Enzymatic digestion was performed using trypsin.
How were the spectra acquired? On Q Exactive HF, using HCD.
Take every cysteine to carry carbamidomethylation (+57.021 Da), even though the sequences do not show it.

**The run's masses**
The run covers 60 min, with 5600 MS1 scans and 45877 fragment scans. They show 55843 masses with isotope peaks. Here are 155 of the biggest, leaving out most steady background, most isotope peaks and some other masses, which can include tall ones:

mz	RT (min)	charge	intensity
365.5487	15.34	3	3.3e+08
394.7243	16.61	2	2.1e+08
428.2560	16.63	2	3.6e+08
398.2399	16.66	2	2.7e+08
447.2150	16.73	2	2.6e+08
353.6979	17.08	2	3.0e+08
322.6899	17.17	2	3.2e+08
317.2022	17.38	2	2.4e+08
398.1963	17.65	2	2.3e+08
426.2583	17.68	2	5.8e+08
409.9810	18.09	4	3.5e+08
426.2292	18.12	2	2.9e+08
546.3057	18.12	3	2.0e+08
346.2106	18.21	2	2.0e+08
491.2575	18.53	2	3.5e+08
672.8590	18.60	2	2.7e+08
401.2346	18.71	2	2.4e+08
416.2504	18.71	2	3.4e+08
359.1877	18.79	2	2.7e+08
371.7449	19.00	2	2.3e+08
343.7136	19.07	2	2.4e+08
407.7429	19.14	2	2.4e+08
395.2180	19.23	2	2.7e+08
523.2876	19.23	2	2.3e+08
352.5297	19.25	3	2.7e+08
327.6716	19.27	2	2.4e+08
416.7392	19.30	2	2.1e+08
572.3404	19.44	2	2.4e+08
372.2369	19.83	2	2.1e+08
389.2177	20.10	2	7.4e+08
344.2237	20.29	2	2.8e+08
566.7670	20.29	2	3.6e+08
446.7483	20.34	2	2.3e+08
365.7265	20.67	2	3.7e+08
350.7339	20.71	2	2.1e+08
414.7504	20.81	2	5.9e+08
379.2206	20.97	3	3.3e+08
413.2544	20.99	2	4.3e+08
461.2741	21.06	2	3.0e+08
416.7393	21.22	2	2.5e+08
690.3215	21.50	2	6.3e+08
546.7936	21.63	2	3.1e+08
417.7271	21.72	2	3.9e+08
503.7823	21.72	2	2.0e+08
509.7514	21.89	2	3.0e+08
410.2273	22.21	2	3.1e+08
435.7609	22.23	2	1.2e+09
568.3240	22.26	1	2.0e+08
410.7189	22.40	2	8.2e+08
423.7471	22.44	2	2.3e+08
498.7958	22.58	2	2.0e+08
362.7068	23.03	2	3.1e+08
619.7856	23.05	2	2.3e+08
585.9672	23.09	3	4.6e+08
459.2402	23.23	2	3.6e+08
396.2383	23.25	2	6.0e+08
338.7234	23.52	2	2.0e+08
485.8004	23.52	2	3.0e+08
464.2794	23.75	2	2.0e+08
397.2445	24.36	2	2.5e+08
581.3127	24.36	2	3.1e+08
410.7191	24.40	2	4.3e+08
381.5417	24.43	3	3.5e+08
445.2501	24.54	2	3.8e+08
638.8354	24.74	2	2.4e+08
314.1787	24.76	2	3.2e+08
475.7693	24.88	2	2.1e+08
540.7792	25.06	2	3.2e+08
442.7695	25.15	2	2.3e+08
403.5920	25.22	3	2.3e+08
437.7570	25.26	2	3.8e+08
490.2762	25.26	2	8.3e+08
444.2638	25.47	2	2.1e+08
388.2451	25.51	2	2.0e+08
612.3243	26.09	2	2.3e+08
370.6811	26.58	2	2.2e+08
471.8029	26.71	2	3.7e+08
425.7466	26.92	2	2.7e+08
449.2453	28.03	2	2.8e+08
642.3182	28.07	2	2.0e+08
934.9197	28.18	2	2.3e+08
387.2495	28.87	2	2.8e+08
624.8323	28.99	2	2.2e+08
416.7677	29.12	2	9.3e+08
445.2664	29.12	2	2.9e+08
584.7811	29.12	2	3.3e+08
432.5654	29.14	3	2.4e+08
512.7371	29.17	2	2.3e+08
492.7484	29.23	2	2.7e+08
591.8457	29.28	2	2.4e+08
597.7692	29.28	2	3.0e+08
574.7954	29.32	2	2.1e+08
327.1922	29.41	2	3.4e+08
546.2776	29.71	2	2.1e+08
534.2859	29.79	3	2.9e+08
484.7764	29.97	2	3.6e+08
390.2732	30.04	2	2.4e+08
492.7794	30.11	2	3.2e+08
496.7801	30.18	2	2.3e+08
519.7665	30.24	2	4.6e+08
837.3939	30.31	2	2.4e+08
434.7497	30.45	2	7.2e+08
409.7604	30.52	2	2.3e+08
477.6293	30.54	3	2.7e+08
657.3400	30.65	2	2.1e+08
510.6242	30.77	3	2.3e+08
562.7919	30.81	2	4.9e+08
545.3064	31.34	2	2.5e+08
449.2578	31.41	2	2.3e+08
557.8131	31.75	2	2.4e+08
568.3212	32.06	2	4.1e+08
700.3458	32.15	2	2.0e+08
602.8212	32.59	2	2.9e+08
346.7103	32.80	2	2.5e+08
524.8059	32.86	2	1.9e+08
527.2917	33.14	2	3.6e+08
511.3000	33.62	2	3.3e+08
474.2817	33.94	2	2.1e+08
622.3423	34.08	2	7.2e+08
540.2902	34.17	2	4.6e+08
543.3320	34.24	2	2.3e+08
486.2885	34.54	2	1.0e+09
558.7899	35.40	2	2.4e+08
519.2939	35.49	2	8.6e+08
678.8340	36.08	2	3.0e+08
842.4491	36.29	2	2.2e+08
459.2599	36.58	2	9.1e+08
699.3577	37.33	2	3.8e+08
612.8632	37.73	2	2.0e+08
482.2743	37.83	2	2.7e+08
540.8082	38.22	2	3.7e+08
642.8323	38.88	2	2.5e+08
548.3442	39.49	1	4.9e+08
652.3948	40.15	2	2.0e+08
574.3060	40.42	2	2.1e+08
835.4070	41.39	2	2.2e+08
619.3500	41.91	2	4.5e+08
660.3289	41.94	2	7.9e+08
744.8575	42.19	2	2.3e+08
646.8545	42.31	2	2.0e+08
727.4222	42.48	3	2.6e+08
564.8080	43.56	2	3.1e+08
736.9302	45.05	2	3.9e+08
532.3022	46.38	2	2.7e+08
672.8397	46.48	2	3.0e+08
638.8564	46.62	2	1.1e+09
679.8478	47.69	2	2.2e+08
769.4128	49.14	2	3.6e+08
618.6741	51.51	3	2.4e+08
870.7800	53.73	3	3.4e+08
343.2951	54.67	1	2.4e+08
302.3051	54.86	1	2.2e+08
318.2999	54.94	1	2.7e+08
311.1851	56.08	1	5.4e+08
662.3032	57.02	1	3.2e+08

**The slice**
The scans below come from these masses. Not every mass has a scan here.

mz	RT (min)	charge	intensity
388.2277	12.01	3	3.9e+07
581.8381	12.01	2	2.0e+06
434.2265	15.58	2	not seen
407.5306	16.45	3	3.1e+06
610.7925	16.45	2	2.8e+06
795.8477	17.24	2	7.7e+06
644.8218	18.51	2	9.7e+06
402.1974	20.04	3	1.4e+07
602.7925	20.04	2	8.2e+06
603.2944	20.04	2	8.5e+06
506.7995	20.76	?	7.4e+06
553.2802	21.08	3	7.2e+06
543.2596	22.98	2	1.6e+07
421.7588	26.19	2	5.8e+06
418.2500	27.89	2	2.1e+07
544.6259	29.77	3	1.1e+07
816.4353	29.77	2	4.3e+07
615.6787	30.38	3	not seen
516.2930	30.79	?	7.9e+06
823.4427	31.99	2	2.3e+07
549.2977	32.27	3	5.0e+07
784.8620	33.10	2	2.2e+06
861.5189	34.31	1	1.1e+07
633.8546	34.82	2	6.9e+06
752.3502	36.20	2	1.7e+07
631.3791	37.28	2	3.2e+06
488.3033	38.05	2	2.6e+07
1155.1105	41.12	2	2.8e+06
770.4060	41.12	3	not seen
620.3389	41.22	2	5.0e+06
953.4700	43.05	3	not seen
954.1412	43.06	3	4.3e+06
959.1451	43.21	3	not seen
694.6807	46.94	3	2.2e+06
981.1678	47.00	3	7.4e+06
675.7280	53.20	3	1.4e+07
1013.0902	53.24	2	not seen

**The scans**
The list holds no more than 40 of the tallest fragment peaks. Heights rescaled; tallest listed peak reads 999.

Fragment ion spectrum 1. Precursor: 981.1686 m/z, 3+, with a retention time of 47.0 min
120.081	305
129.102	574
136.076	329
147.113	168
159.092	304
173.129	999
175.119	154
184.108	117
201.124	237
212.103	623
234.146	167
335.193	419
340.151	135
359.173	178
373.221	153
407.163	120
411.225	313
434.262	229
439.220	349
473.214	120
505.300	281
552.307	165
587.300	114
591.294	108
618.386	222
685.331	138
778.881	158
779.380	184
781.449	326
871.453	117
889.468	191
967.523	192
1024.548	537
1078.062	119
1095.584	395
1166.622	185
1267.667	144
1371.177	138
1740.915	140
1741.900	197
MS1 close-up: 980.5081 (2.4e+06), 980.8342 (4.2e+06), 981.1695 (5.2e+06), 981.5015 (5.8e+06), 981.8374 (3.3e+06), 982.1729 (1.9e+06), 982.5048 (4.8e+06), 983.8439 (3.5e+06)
Ion assignments:
147.11	y1
234.15	y2
335.19	y3
434.26	y4
505.30	y5
618.39	y6
781.45	y7
967.52	y8
1024.55	y9
1095.58	y10
1166.62	y11
1267.67	y12
201.12	b2
129.10	y1-18
159.09	y3-18(2+)
173.13	a2
184.11	internal PN-28
212.10	internal PN
359.17	internal PNF
473.21	internal PNFN
120.08	imm. F
136.08	imm. Y
Proposed peptide: SLPNFNLFRPADATETAAGWYLAVTSK at M+1 (0.90)

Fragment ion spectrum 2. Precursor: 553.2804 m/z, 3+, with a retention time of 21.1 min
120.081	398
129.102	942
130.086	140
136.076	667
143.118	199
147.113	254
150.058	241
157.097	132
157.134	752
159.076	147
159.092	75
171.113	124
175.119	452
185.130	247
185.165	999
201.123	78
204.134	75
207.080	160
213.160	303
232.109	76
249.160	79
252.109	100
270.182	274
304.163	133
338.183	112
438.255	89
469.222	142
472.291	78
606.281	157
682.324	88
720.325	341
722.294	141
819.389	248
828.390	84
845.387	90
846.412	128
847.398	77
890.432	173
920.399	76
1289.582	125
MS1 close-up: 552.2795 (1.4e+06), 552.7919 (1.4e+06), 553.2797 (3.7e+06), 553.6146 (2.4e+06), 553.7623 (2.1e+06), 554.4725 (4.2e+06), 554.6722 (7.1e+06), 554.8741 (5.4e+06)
Ion assignments:
175.12	y1
338.18	y2
469.22	y3
606.28	y4
720.33	y5
819.39	y6
890.43	y7
1289.58	y13
213.16	b2
270.18	b3
185.17	a2
129.10	internal GV-28
143.12	internal IG-28
157.10	internal GV
171.11	internal IG
252.11	internal NH
136.08	imm. Y
Proposed peptide: VIGVGGGGGNAVNHMYR (0.99)

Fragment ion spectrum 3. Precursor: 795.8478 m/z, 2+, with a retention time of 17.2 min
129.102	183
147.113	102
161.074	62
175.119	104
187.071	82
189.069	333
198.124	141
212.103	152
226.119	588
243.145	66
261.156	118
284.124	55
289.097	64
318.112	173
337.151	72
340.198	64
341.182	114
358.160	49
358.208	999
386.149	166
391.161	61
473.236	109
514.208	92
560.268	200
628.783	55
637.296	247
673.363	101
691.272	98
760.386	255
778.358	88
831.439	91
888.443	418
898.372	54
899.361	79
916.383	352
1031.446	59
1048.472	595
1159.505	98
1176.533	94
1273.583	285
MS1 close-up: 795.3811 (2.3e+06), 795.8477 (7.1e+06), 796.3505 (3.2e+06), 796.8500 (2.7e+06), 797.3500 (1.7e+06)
Ion assignments:
147.11	y1
261.16	y2
358.21	y3
473.24	y4
560.27	y5
760.39	y7
888.44	y9
1048.47	y10
1176.53	y11
1273.58	y12
637.30	y12(2+)
189.07	b2
318.11	b3
129.10	y1-18
243.15	y2-18
340.20	y3-18
341.18	y3-17
1159.51	y11-17
628.78	y12-17(2+)
161.07	a2
187.07	internal GE
198.12	internal PQ-28
212.10	internal PN
226.12	internal PQ
284.12	internal GEP
289.10	internal QC
386.15	internal PQC
514.21	internal PQCGA
Proposed peptide: MGEPQCGASLSDPNK (0.99)

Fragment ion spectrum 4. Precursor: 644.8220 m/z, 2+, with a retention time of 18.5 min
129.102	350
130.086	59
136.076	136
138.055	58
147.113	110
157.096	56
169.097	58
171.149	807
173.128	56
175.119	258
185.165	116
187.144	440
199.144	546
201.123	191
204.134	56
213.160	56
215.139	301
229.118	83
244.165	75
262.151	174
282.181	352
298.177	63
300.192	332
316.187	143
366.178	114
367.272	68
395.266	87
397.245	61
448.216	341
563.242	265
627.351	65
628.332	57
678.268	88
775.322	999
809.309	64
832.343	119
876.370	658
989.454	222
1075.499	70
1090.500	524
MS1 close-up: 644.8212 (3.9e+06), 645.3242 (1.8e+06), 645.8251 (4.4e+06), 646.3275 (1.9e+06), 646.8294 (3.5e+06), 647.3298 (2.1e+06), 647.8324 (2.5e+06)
Ion assignments:
175.12	y1
262.15	y2
448.22	y4
563.24	y5
678.27	y6
775.32	y7
876.37	y8
989.45	y9
1090.50	y10
199.14	b2
300.19	b3
282.18	b3-18
395.27	b4-18
171.15	a2
173.13	internal VT-28
187.14	internal TI-28
201.12	internal VT
215.14	internal TI
298.18	internal TIT-18
316.19	internal TIT
Proposed peptide: VVTITPDDGESR (0.99)

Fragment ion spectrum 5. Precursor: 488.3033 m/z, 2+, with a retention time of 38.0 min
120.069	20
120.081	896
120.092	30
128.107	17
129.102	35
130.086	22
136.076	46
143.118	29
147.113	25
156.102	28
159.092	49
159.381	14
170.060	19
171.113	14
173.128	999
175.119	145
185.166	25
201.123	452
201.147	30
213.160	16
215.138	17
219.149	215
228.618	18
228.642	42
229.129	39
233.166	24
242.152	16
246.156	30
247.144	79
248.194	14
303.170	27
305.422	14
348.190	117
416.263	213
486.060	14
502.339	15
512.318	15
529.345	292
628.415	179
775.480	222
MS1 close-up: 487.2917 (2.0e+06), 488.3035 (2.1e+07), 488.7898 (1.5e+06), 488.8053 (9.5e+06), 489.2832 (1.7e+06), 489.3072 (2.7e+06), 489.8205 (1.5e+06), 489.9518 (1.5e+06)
Ion assignments:
175.12	y1
246.16	y2
416.26	y4
529.35	y5
628.42	y6
775.48	y7
201.12	b2
348.19	b3
229.13	y2-17
512.32	y5-17
173.13	a2
143.12	internal LG-28
171.11	internal LG
185.17	internal VL-28
213.16	internal VL
219.15	internal FV-28
242.15	internal GIA
247.14	internal FV
120.08	imm. F
Proposed peptide: SLFVLGIAR (0.99)

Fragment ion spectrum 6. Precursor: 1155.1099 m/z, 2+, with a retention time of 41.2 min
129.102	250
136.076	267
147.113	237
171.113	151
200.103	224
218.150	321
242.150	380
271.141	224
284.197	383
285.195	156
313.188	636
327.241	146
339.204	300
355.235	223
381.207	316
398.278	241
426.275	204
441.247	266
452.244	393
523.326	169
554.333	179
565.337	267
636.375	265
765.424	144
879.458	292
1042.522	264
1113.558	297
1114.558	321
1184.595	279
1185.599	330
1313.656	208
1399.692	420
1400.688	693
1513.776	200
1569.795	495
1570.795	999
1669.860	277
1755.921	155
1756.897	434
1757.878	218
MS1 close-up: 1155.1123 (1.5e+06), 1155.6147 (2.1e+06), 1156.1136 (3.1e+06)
Ion assignments:
147.11	y1
218.15	y2
565.34	y5
636.38	y6
765.42	y7
879.46	y8
1042.52	y9
1113.56	y10
1184.60	y11
1399.69	y13
1569.80	y15
171.11	b2
284.20	b3
355.24	b4
426.28	b5
554.33	b6
129.10	y1-18
327.24	a4
398.28	a5
200.10	internal AQ
242.15	internal GIA
271.14	internal AAQ
313.19	internal GIAA
136.08	imm. Y
1114.56	y10+i
1185.60	y11+i
1400.69	y13+i
Proposed peptide: LGIAAQSVGLSQAAYNEALAYAK (0.99)

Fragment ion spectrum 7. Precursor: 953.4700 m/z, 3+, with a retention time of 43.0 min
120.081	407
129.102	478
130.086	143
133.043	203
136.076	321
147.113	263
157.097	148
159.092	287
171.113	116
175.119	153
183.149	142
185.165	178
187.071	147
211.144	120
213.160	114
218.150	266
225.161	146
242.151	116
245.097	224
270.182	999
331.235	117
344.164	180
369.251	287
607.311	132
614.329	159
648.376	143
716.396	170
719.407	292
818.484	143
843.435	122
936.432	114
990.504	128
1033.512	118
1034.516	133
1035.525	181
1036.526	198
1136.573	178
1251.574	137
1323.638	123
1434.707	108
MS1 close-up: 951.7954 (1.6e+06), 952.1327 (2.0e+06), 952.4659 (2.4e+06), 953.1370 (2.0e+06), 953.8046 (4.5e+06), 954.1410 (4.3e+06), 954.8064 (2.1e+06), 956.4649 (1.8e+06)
Ion assignments:
147.11	y1
218.15	y2
331.24	y3
716.40	y7
157.10	b2
270.18	b3
369.25	b4
130.09	y1-17
129.10	a2
133.04	imm. C(cam)
159.09	imm. W
Proposed peptide: GVIVWDDPMNLNGLGETGCIAANEIAK at M+1 (0.85)

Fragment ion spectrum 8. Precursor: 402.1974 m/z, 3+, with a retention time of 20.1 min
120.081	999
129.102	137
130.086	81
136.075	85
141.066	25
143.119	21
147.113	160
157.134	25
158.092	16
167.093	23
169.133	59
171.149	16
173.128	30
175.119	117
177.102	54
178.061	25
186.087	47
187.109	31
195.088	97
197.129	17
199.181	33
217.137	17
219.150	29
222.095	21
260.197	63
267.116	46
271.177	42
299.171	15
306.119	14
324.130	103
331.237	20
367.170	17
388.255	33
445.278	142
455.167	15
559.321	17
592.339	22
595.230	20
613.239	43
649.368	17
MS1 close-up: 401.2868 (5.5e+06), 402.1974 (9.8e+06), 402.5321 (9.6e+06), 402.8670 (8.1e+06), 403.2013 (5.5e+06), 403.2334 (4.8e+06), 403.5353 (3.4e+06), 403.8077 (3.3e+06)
Ion assignments:
147.11	y1
260.20	y2
331.24	y3
388.26	y4
445.28	y5
592.34	y6
649.37	y7
195.09	b2
324.13	b3
455.17	b4
613.24	b6
129.10	y1-18
130.09	y1-17
306.12	b3-18
595.23	b6-18
167.09	a2
186.09	internal GGA
299.17	internal GGAI
120.08	imm. F
Proposed peptide: GHEMTGFGGAIK (0.99)

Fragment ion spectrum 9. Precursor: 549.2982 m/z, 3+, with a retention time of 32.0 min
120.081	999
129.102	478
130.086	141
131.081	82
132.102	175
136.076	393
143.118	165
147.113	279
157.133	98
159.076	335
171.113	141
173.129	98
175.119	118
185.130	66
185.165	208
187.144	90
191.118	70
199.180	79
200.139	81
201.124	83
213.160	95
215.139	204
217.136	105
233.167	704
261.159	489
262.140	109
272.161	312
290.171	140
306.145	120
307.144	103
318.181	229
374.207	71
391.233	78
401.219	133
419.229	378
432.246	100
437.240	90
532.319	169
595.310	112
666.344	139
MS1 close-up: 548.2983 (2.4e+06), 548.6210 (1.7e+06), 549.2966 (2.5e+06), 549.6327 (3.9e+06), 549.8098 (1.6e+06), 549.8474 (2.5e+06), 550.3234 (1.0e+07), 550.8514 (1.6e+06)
Ion assignments: none made
Proposed peptide: unknown

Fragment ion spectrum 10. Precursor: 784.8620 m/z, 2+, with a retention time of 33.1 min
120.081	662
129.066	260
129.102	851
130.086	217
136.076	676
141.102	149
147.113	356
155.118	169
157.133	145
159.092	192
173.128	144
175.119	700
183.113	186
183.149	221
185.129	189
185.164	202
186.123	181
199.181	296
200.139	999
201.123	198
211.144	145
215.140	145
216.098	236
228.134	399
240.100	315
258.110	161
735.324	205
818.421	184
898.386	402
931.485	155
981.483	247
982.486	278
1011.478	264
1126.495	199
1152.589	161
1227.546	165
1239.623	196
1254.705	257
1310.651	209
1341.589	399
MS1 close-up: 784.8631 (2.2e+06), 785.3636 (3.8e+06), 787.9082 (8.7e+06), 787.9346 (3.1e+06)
Ion assignments:
175.12	y1
735.32	y5
898.39	y6
1011.48	y7
1126.50	y8
1227.55	y9
1341.59	y10
228.13	b2
200.14	a2
136.08	imm. Y
159.09	imm. W
Proposed peptide: NINTDIYWNEMR (0.99)

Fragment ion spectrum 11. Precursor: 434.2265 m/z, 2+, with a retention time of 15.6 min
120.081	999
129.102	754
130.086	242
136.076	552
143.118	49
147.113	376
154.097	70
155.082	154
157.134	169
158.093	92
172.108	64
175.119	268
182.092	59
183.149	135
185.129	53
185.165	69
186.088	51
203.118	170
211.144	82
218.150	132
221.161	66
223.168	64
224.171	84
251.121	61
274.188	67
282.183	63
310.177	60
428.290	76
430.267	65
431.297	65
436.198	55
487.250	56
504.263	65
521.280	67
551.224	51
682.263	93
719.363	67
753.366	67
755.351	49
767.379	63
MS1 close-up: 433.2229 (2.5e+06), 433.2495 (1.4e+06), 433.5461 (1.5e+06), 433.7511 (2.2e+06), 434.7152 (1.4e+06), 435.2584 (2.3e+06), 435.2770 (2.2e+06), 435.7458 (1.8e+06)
Ion assignments: none made
Proposed peptide: unassigned

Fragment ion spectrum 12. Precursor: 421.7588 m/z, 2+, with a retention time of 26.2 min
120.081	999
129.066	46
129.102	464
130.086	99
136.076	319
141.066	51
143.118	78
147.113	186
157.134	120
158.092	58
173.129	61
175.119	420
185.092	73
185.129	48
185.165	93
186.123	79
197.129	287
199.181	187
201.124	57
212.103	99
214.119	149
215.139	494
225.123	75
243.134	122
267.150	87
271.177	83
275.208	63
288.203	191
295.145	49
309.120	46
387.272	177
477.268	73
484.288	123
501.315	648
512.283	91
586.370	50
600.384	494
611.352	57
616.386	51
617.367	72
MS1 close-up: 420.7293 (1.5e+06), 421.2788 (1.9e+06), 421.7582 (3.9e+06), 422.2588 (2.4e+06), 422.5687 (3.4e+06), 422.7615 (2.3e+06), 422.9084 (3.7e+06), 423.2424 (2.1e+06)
Ion assignments:
175.12	y1
288.20	y2
387.27	y3
501.32	y4
600.38	y5
243.13	b2
158.09	y1-17
271.18	y2-17
484.29	y4-17
225.12	b2-18
215.14	a2
186.12	internal VN-28
214.12	internal VN
Proposed peptide: ELVNVLR (0.95)

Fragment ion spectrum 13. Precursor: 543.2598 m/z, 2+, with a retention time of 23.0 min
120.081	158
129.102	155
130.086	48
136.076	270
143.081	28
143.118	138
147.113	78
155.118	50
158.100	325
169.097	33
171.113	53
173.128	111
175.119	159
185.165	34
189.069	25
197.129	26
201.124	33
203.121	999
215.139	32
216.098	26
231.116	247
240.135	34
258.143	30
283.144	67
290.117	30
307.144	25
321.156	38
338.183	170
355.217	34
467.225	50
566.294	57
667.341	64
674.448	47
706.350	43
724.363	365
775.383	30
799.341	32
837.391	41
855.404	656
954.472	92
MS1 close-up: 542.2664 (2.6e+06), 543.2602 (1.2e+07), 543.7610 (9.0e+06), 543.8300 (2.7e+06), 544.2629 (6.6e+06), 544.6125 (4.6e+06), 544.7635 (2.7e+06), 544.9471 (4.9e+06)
Ion assignments:
175.12	y1
338.18	y2
467.23	y3
566.29	y4
667.34	y5
724.36	y6
855.40	y7
954.47	y8
231.12	b2
321.16	y2-17
706.35	y6-18
837.39	y7-18
203.12	a2
173.13	internal TV-28
189.07	internal MG
201.12	internal TV
240.14	internal GTV-18
258.14	internal GTV
290.12	internal MGT
136.08	imm. Y
Proposed peptide: MVMGTVEYR (0.99)

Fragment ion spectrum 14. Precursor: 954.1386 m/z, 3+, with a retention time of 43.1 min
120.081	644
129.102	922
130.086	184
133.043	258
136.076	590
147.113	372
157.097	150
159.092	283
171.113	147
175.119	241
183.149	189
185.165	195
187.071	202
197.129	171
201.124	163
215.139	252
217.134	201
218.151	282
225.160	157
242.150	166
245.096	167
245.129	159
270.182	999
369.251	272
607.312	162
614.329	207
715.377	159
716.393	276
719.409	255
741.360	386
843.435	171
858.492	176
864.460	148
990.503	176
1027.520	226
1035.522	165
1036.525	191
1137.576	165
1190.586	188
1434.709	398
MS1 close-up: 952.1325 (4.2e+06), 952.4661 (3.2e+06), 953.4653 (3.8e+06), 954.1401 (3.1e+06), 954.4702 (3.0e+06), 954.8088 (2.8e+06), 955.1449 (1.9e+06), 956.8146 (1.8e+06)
Ion assignments:
147.11	y1
218.15	y2
716.39	y7
157.10	b2
270.18	b3
369.25	b4
130.09	y1-17
201.12	y2-17
129.10	a2
133.04	imm. C(cam)
159.09	imm. W
Proposed peptide: GVIVWDDPMNLNGLGETGCIAANEIAK at M+3 (0.55)

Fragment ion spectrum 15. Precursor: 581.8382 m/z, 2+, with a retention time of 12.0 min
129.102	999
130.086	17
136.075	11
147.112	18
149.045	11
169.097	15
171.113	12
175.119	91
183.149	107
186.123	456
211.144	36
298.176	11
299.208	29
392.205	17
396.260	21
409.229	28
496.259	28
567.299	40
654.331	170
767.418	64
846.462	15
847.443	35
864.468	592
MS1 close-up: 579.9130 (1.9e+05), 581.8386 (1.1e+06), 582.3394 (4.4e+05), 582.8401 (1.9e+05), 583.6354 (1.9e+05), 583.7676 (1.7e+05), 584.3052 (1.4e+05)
Ion assignments:
175.12	y1
409.23	y3
496.26	y4
567.30	y5
654.33	y6
767.42	y7
864.47	y8
171.11	b2
299.21	b3
396.26	b4
392.21	y3-17
846.46	y8-18
847.44	y8-17
183.15	internal PI-28
186.12	internal GK
211.14	internal PI
298.18	internal PIS
Proposed peptide: LGKPISASPHR (0.99)

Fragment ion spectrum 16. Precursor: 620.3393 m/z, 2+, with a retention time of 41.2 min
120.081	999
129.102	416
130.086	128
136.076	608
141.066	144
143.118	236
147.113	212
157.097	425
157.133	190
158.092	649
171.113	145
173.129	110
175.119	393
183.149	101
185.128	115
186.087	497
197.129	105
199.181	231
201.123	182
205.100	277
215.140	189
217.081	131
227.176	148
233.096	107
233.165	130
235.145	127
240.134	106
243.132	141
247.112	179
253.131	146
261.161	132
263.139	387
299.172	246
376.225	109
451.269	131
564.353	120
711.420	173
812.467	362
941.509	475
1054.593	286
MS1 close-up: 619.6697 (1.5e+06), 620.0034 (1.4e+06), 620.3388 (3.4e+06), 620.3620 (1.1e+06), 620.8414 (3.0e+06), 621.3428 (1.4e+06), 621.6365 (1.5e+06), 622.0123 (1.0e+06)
Ion assignments:
175.12	y1
451.27	y3
564.35	y4
711.42	y5
812.47	y6
941.51	y7
1054.59	y8
186.09	b2
299.17	b3
158.09	a2
157.13	internal AL-28
185.13	internal AL
215.14	internal LE-28
233.17	internal FL-28
243.13	internal LE
261.16	internal FL
120.08	imm. F
136.08	imm. Y
Proposed peptide: NALETFLYIR (0.99)

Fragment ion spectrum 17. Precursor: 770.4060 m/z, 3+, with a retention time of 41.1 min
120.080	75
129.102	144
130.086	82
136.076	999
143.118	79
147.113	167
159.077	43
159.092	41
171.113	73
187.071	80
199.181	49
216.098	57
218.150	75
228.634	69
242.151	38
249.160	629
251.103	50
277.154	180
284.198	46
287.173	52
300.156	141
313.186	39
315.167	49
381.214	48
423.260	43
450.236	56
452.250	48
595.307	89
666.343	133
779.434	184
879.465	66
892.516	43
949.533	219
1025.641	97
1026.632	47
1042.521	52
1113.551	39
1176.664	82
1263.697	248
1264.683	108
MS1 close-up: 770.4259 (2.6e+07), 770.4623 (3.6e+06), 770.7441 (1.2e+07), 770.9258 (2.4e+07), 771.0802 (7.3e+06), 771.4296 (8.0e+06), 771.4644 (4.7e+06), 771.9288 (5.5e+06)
Same neutral mass as scan 6, in a different charge state and at about the same time. The peaks in common include that scan's b2, b3, y1, y2, y8, y9 and y10.
Ion assignments:
147.11	y1
218.15	y2
381.21	y3
452.25	y4
879.47	y8
1042.52	y9
1113.55	y10
171.11	b2
284.20	b3
129.10	y1-18
130.09	y1-17
779.43	b9-18
892.52	b10-18
143.12	a2
216.10	internal QS
242.15	internal GIA
313.19	internal GIAA
315.17	internal QSV
136.08	imm. Y
Proposed peptide: LGIAAQSVGLSQAAYNEALAYAK (0.90)
Likely also present: IYSGGLGILAGDYLK/2 at m/z 770.43, with b2 277.15, y3 423.26, y5 595.31, y6 666.34, y9 949.53, y12 1176.66, y13 1263.70

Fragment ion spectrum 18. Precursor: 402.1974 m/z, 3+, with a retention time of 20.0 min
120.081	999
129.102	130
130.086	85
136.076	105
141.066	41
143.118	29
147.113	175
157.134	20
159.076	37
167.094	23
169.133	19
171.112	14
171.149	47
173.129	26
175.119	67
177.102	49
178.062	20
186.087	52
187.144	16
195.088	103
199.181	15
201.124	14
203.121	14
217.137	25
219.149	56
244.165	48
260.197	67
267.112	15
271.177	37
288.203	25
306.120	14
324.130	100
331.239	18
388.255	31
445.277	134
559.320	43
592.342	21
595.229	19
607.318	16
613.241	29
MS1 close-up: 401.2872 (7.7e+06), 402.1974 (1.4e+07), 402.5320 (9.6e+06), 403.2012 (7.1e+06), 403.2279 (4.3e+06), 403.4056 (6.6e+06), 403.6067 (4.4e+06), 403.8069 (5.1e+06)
Same precursor as scan 8 and at about the same time. Recurring here: scan 8's b2, b3, b6, y1, y2, y4, y5 and y6.
Ion assignments:
147.11	y1
260.20	y2
388.26	y4
445.28	y5
592.34	y6
195.09	b2
324.13	b3
613.24	b6
129.10	y1-18
130.09	y1-17
306.12	b3-18
595.23	b6-18
167.09	a2
141.07	internal TG-18
159.08	internal TG
186.09	internal GGA
120.08	imm. F
Proposed peptide: GHEMTGFGGAIK (0.99)

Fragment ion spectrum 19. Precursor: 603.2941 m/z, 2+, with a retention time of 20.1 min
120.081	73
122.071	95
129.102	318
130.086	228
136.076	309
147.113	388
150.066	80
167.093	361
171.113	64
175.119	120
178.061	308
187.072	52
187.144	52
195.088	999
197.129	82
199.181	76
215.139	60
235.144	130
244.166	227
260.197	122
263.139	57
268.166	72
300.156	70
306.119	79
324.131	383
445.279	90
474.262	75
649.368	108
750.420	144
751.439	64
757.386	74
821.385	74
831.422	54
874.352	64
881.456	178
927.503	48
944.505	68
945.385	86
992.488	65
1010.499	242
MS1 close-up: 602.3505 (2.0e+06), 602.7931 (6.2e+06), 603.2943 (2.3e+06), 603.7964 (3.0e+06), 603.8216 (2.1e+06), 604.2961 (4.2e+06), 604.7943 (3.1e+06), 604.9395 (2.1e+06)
Ion assignments:
147.11	y1
260.20	y2
445.28	y5
649.37	y7
750.42	y8
881.46	y9
1010.50	y10
195.09	b2
324.13	b3
874.35	b9
945.39	b10
129.10	y1-18
130.09	y1-17
992.49	y10-18
306.12	b3-18
167.09	a2
120.08	imm. F
Proposed peptide: GHEMTGFGGAIK at M+1 (0.99)

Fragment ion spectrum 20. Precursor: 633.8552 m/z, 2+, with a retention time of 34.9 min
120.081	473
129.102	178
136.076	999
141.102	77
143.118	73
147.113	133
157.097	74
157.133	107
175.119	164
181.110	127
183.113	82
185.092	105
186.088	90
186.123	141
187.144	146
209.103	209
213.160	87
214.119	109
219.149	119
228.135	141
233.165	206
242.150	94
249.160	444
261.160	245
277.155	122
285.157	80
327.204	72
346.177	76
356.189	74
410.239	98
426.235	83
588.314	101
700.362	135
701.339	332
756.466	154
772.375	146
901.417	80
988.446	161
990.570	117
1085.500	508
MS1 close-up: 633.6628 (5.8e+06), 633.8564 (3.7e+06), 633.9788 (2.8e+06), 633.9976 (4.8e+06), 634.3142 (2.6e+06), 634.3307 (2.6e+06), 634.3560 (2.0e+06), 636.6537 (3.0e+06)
Ion assignments:
147.11	y1
756.47	y7
990.57	y9
277.16	b2
129.10	y1-18
346.18	b3-18
249.16	a2
426.24	internal PTQV
120.08	imm. F
136.08	imm. Y
Proposed peptide: YISFPTQVLAK (0.90)
Likely also present: AGLNVLFVPSEAPYHER/3 at m/z 633.66, with y1 175.12, b3 242.15, y5 701.34, y6 772.38, y7 901.42, y8 988.45, y9 1085.50

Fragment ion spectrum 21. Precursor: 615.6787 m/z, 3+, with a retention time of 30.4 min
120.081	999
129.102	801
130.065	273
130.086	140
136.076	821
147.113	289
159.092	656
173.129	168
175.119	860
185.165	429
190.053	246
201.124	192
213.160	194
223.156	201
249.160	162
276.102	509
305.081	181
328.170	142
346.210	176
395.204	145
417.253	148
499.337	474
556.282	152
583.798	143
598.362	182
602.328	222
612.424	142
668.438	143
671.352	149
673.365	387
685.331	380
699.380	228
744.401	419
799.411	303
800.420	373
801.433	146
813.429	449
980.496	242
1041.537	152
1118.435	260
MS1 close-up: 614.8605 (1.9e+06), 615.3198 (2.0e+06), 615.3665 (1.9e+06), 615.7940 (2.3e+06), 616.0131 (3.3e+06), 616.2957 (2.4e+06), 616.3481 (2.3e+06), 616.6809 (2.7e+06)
Ion assignments:
147.11	y1
346.21	y3
417.25	y4
602.33	y6
673.37	y7
744.40	y8
213.16	b2
668.44	b6
129.10	y1-18
130.09	y1-17
185.17	a2
120.08	imm. F
Proposed peptide: VLKDVIFGASAAANAAAQK (0.90)

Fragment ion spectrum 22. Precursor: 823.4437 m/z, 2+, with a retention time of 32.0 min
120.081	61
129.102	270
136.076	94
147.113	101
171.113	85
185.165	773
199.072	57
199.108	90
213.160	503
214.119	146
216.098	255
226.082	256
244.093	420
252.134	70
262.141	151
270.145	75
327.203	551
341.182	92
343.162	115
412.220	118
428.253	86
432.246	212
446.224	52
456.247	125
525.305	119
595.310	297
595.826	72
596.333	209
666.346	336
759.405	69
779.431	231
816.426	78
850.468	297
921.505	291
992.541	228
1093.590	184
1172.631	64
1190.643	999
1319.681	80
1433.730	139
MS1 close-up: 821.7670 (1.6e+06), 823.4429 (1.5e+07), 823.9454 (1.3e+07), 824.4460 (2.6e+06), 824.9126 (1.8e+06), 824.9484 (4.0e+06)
Ion assignments: none made
Proposed peptide: unidentified

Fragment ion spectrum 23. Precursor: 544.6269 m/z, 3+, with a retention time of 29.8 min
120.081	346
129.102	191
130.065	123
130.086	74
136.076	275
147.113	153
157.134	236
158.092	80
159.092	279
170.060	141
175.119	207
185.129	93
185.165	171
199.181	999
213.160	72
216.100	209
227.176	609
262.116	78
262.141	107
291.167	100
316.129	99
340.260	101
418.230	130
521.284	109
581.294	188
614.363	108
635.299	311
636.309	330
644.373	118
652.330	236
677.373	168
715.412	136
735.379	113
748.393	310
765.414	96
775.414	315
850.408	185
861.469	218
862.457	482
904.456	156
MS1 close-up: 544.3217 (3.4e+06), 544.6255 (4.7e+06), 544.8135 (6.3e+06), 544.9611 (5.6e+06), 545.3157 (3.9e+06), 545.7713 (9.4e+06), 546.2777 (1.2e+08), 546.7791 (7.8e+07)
Ion assignments:
147.11	y1
262.14	y2
418.23	y4
581.29	y5
652.33	y6
765.41	y7
213.16	b2
129.10	y1-18
130.09	y1-17
635.30	y6-17
748.39	y7-17
185.17	a2
136.08	imm. Y
Proposed peptide: IVNEPTAAALAYGVDK (0.90)

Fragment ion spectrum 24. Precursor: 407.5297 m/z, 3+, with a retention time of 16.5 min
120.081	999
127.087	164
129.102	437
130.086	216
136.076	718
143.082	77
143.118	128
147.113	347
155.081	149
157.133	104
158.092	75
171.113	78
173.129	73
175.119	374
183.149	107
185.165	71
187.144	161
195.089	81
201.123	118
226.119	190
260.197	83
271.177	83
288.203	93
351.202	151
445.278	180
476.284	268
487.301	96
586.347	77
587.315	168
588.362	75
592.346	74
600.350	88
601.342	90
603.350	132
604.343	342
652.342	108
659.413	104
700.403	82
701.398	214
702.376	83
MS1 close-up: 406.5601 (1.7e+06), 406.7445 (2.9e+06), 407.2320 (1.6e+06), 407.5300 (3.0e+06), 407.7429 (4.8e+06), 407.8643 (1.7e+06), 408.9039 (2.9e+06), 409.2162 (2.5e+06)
Compared with scan 8, this peptide measures about 16.00 Da heavier. Recurring here: that scan's b2, y1, y2, y5 and y6.
Ion assignments:
147.11	y1
260.20	y2
445.28	y5
592.35	y6
195.09	b2
129.10	y1-18
130.09	y1-17
120.08	imm. F
Proposed peptide: GHEM[Oxidation]TGFGGAIK (0.90)

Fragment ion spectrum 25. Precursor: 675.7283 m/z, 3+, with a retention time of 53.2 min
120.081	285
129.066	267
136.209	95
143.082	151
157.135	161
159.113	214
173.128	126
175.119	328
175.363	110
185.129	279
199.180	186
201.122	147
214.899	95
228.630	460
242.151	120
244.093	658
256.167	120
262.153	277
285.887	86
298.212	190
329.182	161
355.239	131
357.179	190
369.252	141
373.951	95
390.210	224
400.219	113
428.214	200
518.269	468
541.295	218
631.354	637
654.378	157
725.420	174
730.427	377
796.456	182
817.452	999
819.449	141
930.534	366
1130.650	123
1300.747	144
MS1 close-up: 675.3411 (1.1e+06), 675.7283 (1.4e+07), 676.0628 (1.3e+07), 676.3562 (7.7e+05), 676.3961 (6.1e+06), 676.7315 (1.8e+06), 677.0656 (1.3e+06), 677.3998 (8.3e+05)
Ion assignments:
175.12	y1
262.15	y2
390.21	y3
518.27	y4
631.35	y5
730.43	y6
817.45	y7
930.53	y8
1130.65	y10
1300.75	y12
129.07	b2
244.09	b3
357.18	b4
428.21	b5
541.30	b6
654.38	b7
725.42	b8
796.46	b9
400.22	y7-18(2+)
329.18	a4
143.08	internal AA
157.14	internal LA-28
173.13	internal SL-28
185.13	internal LA
201.12	internal SL
242.15	internal LQ
256.17	internal LAA
298.21	internal LAL
369.25	internal ALLA
Proposed peptide: AGDLALLAAVSLLSVLQQSR (0.99)

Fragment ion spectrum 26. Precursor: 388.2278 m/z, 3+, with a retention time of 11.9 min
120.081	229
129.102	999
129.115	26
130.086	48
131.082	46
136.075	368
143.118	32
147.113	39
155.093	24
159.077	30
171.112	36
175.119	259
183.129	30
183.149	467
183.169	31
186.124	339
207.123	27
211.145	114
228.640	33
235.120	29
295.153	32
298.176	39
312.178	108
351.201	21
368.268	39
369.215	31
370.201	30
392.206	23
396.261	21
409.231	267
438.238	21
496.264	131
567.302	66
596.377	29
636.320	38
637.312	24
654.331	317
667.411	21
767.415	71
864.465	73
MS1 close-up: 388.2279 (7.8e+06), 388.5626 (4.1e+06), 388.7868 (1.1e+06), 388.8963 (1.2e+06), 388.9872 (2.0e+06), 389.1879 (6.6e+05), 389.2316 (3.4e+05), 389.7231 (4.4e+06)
Same neutral mass as scan 15, at another charge and at about the same time. The peaks in common include that scan's b4, y1, y3, y4, y5, y6, y7 and y8.
Ion assignments:
175.12	y1
312.18	y2
409.23	y3
496.26	y4
567.30	y5
654.33	y6
767.42	y7
864.47	y8
171.11	b2
396.26	b4
596.38	b6
667.41	b7
295.15	y2-17
392.21	y3-17
636.32	y6-18
637.31	y6-17
369.22	b8-17(2+)
143.12	a2
368.27	a4
298.18	internal PIS
129.12	imm. R
Proposed peptide: LGKPISASPHR (0.99)

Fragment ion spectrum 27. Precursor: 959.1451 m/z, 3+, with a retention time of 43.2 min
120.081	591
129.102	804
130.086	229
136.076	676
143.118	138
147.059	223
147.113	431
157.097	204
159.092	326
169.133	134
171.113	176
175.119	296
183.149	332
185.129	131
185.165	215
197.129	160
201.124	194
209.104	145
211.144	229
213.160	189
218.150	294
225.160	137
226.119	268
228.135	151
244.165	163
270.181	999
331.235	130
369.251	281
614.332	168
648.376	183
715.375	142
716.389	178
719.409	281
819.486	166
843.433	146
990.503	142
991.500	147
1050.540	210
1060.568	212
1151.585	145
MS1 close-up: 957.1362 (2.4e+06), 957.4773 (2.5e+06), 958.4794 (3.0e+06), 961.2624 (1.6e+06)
Ion assignments:
147.11	y1
218.15	y2
331.24	y3
716.39	y7
157.10	b2
270.18	b3
369.25	b4
130.09	y1-17
201.12	y2-17
129.10	a2
228.14	internal GLG
159.09	imm. W
Proposed peptide: GVIVWDDPM[Oxidation]NLNGLGETGCIAANEIAK at M+2 (0.50); else GVIVWDDPM[Oxidation]NLN[Deamidated]GLGETGCIAANEIAK at M+1 (0.20)
The 1 Da shift has two readings: isotope or deamidation.

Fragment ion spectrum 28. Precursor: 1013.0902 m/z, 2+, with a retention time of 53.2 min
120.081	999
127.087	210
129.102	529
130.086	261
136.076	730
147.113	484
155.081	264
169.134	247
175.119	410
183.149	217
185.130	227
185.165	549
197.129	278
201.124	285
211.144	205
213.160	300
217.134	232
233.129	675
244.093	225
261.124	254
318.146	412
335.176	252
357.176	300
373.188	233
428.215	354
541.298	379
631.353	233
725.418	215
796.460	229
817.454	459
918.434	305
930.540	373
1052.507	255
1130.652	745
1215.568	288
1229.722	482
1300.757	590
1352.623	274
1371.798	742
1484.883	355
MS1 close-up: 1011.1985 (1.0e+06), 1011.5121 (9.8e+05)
Same neutral mass as scan 25, in a different charge state and at about the same time. The peaks in common include scan 25's b8, b9, y1, y5, y7, y8, y10 and y12.
Ion assignments:
175.12	y1
631.35	y5
817.45	y7
930.54	y8
1130.65	y10
1229.72	y11
1300.76	y12
1371.80	y13
1484.88	y14
244.09	b3
357.18	b4
428.22	b5
541.30	b6
725.42	b8
796.46	b9
373.19	y3-17
185.13	internal LA
185.17	internal VL-28
201.12	internal SL
213.16	internal VL
Proposed peptide: AGDLALLAAVSLLSVLQQSR (0.99)

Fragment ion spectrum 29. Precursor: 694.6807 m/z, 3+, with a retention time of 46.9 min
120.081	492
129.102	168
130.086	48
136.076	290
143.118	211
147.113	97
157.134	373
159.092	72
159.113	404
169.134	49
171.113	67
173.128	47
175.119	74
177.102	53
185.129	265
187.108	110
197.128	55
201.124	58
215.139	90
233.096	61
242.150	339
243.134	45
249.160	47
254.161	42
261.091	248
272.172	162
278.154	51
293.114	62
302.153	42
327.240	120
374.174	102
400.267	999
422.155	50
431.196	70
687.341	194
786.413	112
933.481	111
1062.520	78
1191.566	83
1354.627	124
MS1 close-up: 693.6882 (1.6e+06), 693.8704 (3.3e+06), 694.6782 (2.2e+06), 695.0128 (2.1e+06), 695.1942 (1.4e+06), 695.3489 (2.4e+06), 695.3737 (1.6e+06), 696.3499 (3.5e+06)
Ion assignments:
147.11	y1
400.27	y3
687.34	y6
786.41	y7
933.48	y8
1062.52	y9
1191.57	y10
1354.63	y11
185.13	b2
242.15	b3
129.10	y1-18
130.09	y1-17
157.13	a2
143.12	internal GI-28
171.11	internal GI
215.14	internal EI-28
233.10	internal ME-28
243.13	internal EI
254.16	internal PR
261.09	internal ME
293.11	internal YE
302.15	internal GIM
374.17	internal IME
422.16	internal YEE
431.20	internal GIME
120.08	imm. F
136.08	imm. Y
Proposed peptide: LAGIMEIYEEFVGDDPRK (0.99)

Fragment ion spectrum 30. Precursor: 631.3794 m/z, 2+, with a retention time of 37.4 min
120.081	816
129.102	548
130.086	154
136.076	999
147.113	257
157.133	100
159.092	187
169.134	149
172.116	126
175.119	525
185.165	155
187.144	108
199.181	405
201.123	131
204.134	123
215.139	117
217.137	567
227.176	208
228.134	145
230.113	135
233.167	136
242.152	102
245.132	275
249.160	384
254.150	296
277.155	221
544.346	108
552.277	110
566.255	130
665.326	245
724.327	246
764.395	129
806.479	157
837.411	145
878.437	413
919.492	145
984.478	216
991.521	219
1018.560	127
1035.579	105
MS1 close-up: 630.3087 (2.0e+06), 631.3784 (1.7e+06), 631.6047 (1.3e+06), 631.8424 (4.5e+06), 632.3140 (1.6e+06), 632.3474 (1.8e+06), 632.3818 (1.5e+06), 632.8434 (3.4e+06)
Ion assignments:
147.11	y1
204.13	y2
544.35	y5
806.48	y7
1035.58	y9
227.18	b2
129.10	y1-18
130.09	y1-17
1018.56	y9-17
199.18	a2
136.08	imm. Y
Proposed peptide: LLTQYVLNLGK (0.99)

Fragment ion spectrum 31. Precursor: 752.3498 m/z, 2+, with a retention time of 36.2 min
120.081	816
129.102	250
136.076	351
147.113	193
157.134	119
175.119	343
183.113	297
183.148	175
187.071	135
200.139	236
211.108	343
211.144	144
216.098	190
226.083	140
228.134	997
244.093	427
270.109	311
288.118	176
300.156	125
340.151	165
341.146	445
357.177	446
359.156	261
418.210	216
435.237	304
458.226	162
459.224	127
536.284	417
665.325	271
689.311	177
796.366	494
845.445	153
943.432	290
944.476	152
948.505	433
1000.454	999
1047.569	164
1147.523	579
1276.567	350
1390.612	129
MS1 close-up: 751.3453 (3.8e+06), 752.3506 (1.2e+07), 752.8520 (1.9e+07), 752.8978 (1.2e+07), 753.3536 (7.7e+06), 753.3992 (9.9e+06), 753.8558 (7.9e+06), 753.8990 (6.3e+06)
Ion assignments:
175.12	y1
435.24	y3
536.28	y4
665.33	y5
796.37	y6
943.43	y7
1000.45	y8
1147.52	y9
1276.57	y10
1390.61	y11
228.13	b2
357.18	b3
418.21	y3-17
211.11	b2-17
340.15	b3-17
200.14	a2
216.10	internal NE-28
226.08	internal NE-18
244.09	internal NE
120.08	imm. F
136.08	imm. Y
Proposed peptide: INEFGFMETPYR (0.99)

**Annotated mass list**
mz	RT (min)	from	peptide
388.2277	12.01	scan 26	LGKPISASPHR
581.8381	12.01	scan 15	LGKPISASPHR
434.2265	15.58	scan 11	not assigned
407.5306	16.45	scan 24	GHEM[Oxidation]TGFGGAIK
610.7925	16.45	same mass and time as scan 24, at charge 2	GHEM[Oxidation]TGFGGAIK
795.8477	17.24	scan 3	MGEPQCGASLSDPNK
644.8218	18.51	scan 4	VVTITPDDGESR
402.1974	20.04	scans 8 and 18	GHEMTGFGGAIK
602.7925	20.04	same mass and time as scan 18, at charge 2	GHEMTGFGGAIK
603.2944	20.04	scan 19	GHEMTGFGGAIK at M+1
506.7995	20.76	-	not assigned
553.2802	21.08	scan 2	VIGVGGGGGNAVNHMYR
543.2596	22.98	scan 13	MVMGTVEYR
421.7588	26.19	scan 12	ELVNVLR
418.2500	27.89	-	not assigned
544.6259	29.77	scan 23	IVNEPTAAALAYGVDK
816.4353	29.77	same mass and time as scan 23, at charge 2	IVNEPTAAALAYGVDK
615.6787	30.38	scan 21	VLKDVIFGASAAANAAAQK
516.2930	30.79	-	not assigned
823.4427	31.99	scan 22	not assigned
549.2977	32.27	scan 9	not assigned
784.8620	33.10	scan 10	NINTDIYWNEMR
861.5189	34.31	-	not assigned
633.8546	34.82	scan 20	YISFPTQVLAK
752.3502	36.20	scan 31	INEFGFMETPYR
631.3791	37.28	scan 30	LLTQYVLNLGK
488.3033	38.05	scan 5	SLFVLGIAR
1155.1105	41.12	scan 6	LGIAAQSVGLSQAAYNEALAYAK
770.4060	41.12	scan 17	LGIAAQSVGLSQAAYNEALAYAK
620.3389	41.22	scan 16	NALETFLYIR
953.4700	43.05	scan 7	GVIVWDDPMNLNGLGETGCIAANEIAK at M+1
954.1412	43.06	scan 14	GVIVWDDPMNLNGLGETGCIAANEIAK at M+3 (uncertain)
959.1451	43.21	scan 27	GVIVWDDPM[Oxidation]NLNGLGETGCIAANEIAK at M+2 (only a guess)
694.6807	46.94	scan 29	LAGIMEIYEEFVGDDPRK
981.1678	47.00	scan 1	SLPNFNLFRPADATETAAGWYLAVTSK at M+1
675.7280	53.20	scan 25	AGDLALLAAVSLLSVLQQSR
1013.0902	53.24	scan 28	AGDLALLAAVSLLSVLQQSR